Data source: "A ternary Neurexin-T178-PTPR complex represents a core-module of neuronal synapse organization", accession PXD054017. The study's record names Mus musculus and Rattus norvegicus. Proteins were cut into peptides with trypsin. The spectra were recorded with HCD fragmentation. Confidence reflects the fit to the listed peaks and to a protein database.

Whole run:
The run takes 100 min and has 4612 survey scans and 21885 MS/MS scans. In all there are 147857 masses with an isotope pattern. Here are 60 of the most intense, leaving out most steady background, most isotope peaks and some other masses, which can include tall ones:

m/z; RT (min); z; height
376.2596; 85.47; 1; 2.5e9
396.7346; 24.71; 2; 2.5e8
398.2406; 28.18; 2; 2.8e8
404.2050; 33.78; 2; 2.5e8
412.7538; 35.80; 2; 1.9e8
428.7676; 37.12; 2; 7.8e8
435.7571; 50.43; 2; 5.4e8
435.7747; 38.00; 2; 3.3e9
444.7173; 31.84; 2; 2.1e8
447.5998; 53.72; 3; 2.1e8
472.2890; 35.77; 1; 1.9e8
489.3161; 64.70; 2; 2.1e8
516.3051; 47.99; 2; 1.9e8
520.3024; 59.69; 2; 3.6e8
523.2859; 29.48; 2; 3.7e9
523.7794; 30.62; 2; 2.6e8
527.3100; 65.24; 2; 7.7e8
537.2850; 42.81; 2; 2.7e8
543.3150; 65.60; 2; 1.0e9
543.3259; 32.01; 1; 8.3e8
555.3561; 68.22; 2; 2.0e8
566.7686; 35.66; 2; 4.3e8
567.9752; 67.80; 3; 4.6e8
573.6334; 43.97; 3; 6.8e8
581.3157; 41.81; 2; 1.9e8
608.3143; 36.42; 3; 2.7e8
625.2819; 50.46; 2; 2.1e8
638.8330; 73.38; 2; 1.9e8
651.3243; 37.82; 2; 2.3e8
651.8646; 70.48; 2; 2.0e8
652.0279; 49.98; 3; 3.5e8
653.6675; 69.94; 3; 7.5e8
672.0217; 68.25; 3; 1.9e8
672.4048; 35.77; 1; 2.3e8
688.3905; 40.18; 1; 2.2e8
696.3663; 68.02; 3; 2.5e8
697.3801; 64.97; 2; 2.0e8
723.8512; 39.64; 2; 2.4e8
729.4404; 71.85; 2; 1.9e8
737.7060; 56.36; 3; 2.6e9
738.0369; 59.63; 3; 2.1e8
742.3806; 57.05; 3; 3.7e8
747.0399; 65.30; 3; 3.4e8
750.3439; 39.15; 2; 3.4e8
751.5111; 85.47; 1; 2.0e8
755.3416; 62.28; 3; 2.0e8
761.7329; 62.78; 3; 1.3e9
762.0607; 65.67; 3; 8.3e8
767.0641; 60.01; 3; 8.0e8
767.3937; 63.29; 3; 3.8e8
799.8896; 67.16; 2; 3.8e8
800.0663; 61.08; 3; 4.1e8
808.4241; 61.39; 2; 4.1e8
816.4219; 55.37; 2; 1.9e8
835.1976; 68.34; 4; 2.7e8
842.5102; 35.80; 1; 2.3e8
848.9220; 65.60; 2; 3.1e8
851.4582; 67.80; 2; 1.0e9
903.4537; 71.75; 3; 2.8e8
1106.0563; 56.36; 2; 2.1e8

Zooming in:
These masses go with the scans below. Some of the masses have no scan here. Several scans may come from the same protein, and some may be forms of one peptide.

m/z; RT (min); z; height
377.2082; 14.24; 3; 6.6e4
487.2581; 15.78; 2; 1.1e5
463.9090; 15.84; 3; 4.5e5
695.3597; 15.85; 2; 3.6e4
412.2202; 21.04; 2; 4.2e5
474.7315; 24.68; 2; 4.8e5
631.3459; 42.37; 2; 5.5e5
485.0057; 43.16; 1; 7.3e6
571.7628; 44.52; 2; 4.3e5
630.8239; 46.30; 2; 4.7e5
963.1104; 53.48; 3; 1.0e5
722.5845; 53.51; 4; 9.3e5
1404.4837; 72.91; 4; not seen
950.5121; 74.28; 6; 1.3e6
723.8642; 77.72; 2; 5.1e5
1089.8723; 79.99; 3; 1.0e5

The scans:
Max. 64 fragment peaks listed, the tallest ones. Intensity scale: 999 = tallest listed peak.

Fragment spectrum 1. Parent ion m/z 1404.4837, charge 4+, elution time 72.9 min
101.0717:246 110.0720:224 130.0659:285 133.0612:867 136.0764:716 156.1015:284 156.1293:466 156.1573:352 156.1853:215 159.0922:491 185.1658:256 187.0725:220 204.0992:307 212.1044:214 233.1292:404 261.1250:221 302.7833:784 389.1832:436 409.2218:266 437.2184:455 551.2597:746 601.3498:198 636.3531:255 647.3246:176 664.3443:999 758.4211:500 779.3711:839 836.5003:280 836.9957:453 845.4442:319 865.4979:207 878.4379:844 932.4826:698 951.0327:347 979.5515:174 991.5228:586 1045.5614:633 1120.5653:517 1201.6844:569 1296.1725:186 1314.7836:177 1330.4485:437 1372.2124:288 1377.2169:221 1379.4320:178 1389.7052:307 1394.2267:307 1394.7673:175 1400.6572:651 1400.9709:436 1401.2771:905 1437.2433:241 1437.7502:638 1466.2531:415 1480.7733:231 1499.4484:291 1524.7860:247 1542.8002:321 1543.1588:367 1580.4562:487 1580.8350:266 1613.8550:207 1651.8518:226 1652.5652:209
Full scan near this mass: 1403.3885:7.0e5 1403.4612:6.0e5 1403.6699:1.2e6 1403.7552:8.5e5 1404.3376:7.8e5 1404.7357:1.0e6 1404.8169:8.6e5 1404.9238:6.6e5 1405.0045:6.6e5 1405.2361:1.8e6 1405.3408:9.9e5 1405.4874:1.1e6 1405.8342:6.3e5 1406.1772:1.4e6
Fragment matches: no ion series assigned
Sequence: unassigned

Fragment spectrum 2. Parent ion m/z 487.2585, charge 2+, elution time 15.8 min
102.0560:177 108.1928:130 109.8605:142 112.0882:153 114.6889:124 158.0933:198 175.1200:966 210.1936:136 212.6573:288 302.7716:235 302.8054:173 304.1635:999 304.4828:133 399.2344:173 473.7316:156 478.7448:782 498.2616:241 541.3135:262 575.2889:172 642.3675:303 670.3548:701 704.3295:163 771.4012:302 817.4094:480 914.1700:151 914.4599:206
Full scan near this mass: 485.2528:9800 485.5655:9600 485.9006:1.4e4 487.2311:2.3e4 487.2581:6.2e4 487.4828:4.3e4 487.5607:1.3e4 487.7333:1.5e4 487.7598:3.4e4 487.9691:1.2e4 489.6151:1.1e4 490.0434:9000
Fragment matches: y2+ 304.1635; y1+ 175.1200; parent-NH3++ 478.7448; b6+ 670.3548; y7+ 817.4094; b5+ 541.3135; y1-NH3+ 158.0933; imm E 102.0560; b3+ 399.2344; y5+ 575.2889; y6+ 704.3295; imm R-NH3 112.0882
Sequence: RLEAAEER (firm, 99%)

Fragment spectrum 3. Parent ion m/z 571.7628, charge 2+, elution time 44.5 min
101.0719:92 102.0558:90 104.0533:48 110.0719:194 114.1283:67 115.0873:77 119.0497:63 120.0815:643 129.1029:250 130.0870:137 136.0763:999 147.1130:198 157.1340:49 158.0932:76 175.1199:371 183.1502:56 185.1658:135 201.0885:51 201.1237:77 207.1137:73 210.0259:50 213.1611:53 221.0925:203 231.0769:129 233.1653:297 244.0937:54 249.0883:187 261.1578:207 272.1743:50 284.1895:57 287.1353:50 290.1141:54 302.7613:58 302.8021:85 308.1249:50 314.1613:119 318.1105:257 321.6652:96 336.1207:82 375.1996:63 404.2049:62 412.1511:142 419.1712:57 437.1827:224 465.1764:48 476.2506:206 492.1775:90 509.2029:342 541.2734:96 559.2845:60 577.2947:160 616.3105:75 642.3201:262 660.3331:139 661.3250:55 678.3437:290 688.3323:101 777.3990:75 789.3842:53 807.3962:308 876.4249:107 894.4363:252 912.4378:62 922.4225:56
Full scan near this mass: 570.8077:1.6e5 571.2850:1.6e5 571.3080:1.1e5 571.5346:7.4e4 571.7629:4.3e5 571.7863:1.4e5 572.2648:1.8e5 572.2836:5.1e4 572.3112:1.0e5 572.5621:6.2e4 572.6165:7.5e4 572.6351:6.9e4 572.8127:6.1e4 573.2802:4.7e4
Fragment matches: imm Y 136.0763; imm F 120.0815; y1+ 175.1199; int. YN(-nh3)FT 509.2029; y7-H2O+ 807.3962; y6+ 678.3437; b3+ 318.1105; a4+ 437.1827; y4+ 476.2506; b2+ 221.0925; y5+ 577.2947; y6-H2O+ 660.3331; imm E 102.0558; y1-NH3+ 158.0932; y3+ 375.1996; y7-H2O++ 404.2049; y5-H2O+ 559.2845; y8+ 922.4225; y6-NH3+ 661.3250; a3+ 290.1141; int. AE 201.0885; y2-NH3+ 287.1353; b4+ 465.1764
Sequence: GYN(-nh3)FTTTAER (fair, 75%) / something else (speculative, 25%)

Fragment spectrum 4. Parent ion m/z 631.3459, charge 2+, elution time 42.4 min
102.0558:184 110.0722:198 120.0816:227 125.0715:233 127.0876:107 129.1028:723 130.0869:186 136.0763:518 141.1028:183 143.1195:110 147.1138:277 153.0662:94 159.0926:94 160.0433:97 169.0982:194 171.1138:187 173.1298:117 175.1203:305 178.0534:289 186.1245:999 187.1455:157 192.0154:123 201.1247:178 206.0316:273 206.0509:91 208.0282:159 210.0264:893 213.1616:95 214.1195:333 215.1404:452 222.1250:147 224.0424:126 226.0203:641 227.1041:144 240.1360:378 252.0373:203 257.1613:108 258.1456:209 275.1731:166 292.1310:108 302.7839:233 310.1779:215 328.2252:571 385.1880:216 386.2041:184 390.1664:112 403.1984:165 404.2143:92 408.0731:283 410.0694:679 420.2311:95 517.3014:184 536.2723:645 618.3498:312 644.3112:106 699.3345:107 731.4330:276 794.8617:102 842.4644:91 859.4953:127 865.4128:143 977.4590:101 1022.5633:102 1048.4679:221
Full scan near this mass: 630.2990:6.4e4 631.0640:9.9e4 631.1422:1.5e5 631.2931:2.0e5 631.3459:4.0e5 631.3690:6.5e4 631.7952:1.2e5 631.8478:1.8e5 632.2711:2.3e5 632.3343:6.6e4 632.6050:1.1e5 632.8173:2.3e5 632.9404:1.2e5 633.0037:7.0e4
Fragment matches: y1-H2O+ 129.1028; int. LTL 328.2252; imm Y 136.0763; b2+ 240.1360; y5+ 618.3498; y1+ 147.1138; y6+ 731.4330; b3-H2O+ 385.1880; y2-NH3+ 258.1456; y1-NH3+ 130.0869; imm E 102.0558; y3-H2O+ 386.2041; y4+ 517.3014; y2+ 275.1731; b3+ 403.1984; b2-H2O+ 222.1250; y7+ 859.4953; y2-H2O+ 257.1613; y8+ 1022.5633; y3+ 404.2143; y7-NH3+ 842.4644
Sequence: (pyro)-QKYQLTLEQK (firm, 99%)

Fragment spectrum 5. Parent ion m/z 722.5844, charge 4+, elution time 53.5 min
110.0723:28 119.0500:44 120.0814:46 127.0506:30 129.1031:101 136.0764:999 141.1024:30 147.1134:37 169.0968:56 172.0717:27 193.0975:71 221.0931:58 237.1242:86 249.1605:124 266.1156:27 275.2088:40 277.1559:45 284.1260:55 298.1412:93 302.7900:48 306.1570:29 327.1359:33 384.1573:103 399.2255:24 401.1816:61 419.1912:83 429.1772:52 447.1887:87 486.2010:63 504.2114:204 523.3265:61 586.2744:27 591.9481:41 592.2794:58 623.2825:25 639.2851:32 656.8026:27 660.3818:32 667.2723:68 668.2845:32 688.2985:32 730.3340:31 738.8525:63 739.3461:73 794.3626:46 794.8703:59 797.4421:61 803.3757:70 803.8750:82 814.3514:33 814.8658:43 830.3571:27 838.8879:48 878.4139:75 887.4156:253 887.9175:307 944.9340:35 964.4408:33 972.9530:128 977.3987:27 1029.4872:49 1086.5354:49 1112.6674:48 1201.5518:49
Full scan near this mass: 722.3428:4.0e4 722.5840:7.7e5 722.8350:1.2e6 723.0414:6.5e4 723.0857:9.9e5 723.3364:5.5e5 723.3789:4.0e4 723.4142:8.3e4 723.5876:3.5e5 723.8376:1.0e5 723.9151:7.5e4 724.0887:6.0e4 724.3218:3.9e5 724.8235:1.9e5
Fragment matches: imm Y 136.0764; y15++ iso1 887.9175; y15++ 887.4156; b5+ 504.2114; y17++ 972.9530; int. YL-CO 249.1605; int. YGY 384.1573; y1-H2O+ 129.1031; int. PAE 298.1412; b4+ 447.1887; a4+ 419.1912; y13++ iso1 803.8750; y15-H2O++ 878.4139; int. YG-CO 193.0975; y13++ 803.3757; b6+ 667.2723; y12++ 738.8525; b5-H2O+ 486.2010; y4+ 523.3265; y6+ 797.4421; y13-H2O++ iso1 794.8703; int. YG 221.0931; y10-H2O++ 592.2794; int. PA 169.0968; b3+ 284.1260; b4-H2O+ 429.1772; y10+ 1201.5518; y18++ 1029.4872; y9+ 1086.5354; y14++ 838.8879; imm F 120.0814; y13-H2O++ 794.3626; int. YL 277.1559; y15+++ 591.9481; y2+ 275.2088; y1+ 147.1134; y17-NH3++ 964.4408; int. YY 327.1359; y5+ 660.3818; int. PAEFQD 688.2985; y12-NH3++ 730.3340; int. PA-CO 141.1024; imm H 110.0723; int. GN 172.0717; y11-NH3++ 656.8026; b3-H2O+ 266.1156; y6++ 399.2255
Sequence: (pyro)-QATYGYYLGNPAEFQDSSDHHTFKK (firm, 99%)

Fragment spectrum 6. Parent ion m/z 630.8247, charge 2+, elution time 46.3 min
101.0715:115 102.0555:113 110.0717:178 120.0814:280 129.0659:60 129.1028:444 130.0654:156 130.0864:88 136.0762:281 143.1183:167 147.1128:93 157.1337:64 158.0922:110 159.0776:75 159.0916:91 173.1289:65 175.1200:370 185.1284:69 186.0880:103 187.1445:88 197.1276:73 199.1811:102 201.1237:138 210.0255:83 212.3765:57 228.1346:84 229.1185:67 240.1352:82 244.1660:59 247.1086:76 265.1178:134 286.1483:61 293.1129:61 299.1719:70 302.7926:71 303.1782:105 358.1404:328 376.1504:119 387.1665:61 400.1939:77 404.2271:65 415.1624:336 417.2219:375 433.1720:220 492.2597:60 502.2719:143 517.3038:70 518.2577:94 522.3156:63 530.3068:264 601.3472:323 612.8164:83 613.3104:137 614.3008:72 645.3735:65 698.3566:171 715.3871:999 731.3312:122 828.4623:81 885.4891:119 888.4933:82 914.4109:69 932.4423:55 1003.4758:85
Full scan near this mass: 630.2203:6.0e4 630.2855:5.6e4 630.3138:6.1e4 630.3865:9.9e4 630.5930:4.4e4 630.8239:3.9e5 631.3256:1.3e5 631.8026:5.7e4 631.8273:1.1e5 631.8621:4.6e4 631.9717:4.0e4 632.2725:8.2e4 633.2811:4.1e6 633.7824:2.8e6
Fragment matches: y6+ 715.3871; y3+ 417.2219; y1+ 175.1200; b4-H2O+ 415.1624; b3-H2O+ 358.1404; y5+ 601.3472; imm Y 136.0762; y4+ 530.3068; b4+ 433.1720; y6-NH3+ 698.3566; int. YT 265.1178; b7+ 731.3312; b3+ 376.1504; y8+ 885.4891; imm Q 101.0715; y1-NH3+ 158.0922; y2+ 303.1782; int. NA 186.0880; int. IN 228.1346; y7+ 828.4623; y3-NH3+ 400.1939; a2+ 247.1086; int. TG 159.0776; int. INA 299.1719; int. AI 185.1284; int. AI-CO 157.1337; y2-NH3+ 286.1483
Sequence: (pyro)-QYTGINAINQR (firm, 99%)

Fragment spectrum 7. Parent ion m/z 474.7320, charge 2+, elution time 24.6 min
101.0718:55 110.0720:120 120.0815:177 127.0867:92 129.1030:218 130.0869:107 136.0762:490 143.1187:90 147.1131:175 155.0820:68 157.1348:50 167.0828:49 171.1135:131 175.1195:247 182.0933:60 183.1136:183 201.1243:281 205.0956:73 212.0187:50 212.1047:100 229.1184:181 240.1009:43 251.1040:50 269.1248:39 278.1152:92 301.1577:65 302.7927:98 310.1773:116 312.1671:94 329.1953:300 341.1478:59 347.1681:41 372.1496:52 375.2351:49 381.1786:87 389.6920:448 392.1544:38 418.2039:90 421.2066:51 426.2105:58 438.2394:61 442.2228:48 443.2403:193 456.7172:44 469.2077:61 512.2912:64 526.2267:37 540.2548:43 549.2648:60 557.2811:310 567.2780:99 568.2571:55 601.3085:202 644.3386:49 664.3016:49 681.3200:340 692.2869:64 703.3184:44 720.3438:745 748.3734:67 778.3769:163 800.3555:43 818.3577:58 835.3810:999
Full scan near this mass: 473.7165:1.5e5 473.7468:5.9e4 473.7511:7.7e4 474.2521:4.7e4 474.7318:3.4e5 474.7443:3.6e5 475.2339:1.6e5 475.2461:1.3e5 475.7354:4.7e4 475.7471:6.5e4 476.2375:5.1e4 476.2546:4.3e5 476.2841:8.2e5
Fragment matches: y7+ 835.3810; y6+ 720.3438; imm Y 136.0762; y5+ 557.2811; y3+ 329.1953; a2+ 201.1243; y1+ 175.1195; y4+ 443.2403; b2+ 229.1184; int. NP 212.1047; y3-NH3+ 312.1671; int. YN 278.1152; int. PG-CO 127.0867; int. PG 155.0820; y4-NH3+ 426.2105; y7-NH3+ 818.3577; y6-NH3+ 703.3184; y5-NH3+ 540.2548; int. NPG 269.1248
Sequence: IDYNNPGR (firm, 99%)

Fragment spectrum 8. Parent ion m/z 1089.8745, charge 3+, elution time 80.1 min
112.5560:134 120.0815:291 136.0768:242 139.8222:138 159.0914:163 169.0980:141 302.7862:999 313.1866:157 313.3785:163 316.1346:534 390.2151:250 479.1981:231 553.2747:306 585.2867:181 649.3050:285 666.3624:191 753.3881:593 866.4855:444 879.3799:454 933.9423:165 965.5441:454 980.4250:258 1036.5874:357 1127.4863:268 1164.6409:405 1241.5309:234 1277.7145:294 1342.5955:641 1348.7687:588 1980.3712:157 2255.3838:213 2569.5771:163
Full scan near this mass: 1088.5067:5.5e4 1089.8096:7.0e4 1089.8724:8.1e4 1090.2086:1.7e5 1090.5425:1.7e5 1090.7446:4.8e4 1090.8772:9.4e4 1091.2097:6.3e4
Fragment matches: b11+ 1342.5955; y7+ 753.3881; y13+ 1348.7687; int. PAM(ox) 316.1346; y9+ 965.5441; y8+ 866.4855; y11+ 1164.6409; y10+ 1036.5874; y5+ 553.2747; y12+ 1277.7145; imm F 120.0815; int. PAM(ox)YVA 649.3050; b9+ 1127.4863; b8+ 980.4250; y4+ 390.2151; imm Y 136.0768; b10+ 1241.5309; int. MFEA 479.1981; y6+ 666.3624; int. AIQ 313.1866; int. PA 169.0980
Sequence: MT(fo)QIMFEAFNTPAM(ox)YVAIQAVLSLYASGR (speculative, 20%) / (fo)-MTQIMFEAFNTPAM(ox)YVAIQAVLSLYASGR (speculative, 5%) / something else (fair, 75%)

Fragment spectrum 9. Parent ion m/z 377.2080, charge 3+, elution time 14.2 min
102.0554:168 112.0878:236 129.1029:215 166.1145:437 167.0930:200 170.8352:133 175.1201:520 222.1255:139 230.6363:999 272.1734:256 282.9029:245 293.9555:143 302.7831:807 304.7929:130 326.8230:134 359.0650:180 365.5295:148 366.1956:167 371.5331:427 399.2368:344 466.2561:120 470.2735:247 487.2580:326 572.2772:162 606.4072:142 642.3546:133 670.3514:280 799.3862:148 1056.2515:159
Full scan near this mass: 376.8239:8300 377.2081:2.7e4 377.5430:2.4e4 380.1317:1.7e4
Compared with scan 2, this peptide measures about 156.10 Da heavier. The peaks in common include scan 2's b3+, b6+ and y1+.
Fragment matches: y3++ 230.6363; y1+ 175.1201; y2++ 166.1145; parent-NH3+++ 371.5331; b3+ 399.2368; y8++ 487.2580; b6+ 670.3514; b4+ 470.2735; imm R-NH3 112.0878; imm E 102.0554; y6++ 366.1956; y4-NH3+ 572.2772; y3-NH3++ 222.1255
Sequence: RLEAAEERR (firm, 99%)

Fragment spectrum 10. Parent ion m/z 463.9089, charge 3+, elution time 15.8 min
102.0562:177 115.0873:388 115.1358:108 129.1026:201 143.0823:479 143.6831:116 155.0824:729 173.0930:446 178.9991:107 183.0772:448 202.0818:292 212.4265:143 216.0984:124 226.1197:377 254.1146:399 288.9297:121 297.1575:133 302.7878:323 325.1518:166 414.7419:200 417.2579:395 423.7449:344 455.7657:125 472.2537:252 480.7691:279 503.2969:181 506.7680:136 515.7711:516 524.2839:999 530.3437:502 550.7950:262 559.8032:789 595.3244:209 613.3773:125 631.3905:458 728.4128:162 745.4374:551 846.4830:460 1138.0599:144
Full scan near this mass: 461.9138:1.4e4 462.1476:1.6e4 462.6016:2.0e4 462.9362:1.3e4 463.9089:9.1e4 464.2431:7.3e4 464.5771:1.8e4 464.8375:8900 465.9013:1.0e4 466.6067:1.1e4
Fragment matches: y9++ 524.2839; y10++ 559.8032; y6+ 745.4374; y9-NH3++ 515.7711; y4+ 530.3437; int. AA 143.0823; y7+ 846.4830; y5+ 631.3905; b2-H2O+ 183.0772; a2+ 173.0930; b3-H2O+ 254.1146; y3+ 417.2579; int. AA-CO 115.0873; y7++ 423.7449; int. SN 202.0818; y8++ 480.7691; y10-H2O++ 550.7950; y8-NH3++ 472.2537; y11++ 595.3244; y1-H2O+ 129.1026; y7-H2O++ 414.7419; a1+ 102.0562; b4-H2O+ 325.1518; y6-NH3+ 728.4128; y5-H2O+ 613.3773; int. NT 216.0984
Sequence: EAAASNTNTLNRK (firm, 99%)

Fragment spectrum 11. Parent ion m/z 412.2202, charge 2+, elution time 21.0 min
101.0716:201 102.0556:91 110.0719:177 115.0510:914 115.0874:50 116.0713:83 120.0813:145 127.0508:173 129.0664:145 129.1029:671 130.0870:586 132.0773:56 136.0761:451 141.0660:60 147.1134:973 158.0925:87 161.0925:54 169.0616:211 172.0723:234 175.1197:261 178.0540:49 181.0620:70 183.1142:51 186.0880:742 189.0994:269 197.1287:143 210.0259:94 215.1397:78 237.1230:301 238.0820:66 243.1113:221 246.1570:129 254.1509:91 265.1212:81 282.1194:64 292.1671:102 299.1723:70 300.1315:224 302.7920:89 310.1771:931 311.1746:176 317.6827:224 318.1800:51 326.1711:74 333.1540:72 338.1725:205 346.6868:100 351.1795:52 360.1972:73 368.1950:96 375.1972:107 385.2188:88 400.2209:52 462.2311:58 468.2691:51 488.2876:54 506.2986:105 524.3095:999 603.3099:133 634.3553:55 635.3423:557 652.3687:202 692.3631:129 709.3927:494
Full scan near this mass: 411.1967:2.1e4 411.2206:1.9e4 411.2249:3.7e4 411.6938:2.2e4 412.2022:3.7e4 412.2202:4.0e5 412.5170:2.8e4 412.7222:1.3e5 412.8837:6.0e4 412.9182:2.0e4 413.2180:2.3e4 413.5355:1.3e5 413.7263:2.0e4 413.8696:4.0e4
Fragment matches: y4+ 524.3095; y1+ 147.1134; y2+ 310.1771; b2+ 115.0510; int. GQ 186.0880; y1-H2O+ 129.1029; y1-NH3+ 130.0870; y5-NH3+ 635.3423; y6+ 709.3927; imm Y 136.0761; int. TY-CO 237.1230; b3+ 172.0723; y5-H2O++ 317.6827; b4+ 300.1315; int. GGQ 243.1113; y5+ 652.3687; imm Q 101.0716; int. IT-H2O 197.1287; y6-NH3+ 692.3631; y7-NH3++ 375.1972; y4-H2O+ 506.2986; y2-H2O+ 292.1671; y6-NH3++ 346.6868; int. GQ-CO 158.0925; int. TY 265.1212; int. IT 215.1397; int. GQI 299.1723; b4-H2O+ 282.1194; y5-H2O+ 634.3553; int. GQIT 400.2209
Sequence: GGGQITYK (firm, 98%)

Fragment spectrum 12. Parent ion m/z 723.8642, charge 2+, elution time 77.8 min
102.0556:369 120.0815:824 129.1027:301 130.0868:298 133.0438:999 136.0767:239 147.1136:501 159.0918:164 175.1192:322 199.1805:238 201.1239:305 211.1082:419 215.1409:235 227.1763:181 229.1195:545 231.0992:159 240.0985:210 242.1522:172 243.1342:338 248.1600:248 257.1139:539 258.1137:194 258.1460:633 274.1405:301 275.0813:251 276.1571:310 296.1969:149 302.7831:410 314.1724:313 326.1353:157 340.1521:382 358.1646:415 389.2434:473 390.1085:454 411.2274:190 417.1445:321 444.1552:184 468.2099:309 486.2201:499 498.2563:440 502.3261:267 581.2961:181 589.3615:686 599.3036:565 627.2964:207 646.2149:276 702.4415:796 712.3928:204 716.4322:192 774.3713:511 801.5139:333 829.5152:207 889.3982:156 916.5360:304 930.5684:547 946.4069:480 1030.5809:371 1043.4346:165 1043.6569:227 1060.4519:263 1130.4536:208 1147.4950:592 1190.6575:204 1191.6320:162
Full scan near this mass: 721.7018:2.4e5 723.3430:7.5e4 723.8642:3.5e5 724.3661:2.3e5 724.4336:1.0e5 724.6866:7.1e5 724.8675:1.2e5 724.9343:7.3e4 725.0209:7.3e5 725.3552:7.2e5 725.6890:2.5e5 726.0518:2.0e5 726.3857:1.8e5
Fragment matches: imm C(cam) 133.0438; y6+ 702.4415; y5+ 589.3615; y2-H2O+ 258.1460; a2+ 229.1195; b2+ 257.1139; y1+ 147.1136; y3+ 389.2434; int. C(cam)ND 390.1085; y9+ 1030.5809; imm E 102.0556; y7+ 801.5139; b3+ 417.1445; y2+ 276.1571; y8+ 916.5360; y1-H2O+ 129.1027; y1-NH3+ 130.0868; b5+ 646.2149; y4+ 502.3261
Sequence: (fo)-DIC(cam)NDVLSLLEK (good, 85%) / something else (speculative, 15%)

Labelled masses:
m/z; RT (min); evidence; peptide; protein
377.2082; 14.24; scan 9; RLEAAEERR; Stmn3
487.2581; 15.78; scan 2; RLEAAEER; Stmn3
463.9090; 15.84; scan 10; EAAASNTNTLNRK; Cacng8
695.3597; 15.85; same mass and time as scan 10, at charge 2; EAAASNTNTLNRK; Cacng8
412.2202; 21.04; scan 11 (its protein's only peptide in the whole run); GGGQITYK; Nrxn1 (rests on one peptide)
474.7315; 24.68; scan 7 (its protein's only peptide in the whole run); IDYNNPGR; Clmp (rests on one peptide)
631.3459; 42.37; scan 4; (pyro)-QKYQLTLEQK; Rundc3b
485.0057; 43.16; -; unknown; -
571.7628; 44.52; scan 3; GYN(-nh3)FTTTAER (uncertain); Actbl2, if the peptide is right
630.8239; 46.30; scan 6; (pyro)-QYTGINAINQR; Actr3b
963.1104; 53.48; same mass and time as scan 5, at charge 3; (pyro)-QATYGYYLGNPAEFQDSSDHHTFKK; Rcn1
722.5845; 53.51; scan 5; (pyro)-QATYGYYLGNPAEFQDSSDHHTFKK; Rcn1
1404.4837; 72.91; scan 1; unknown; -
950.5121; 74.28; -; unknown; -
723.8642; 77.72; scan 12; (fo)-DIC(cam)NDVLSLLEK; Ywhaz
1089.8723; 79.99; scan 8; MT(fo)QIMFEAFNTPAM(ox)YVAIQAVLSLYASGR (only a guess); Actbl2, if the peptide is right

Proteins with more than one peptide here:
- Scans 2 and 9: 2 peptides of Stathmin-3 (Stmn3, O70166, Mus musculus). These scans cover residues 88-96 of its 180 residues.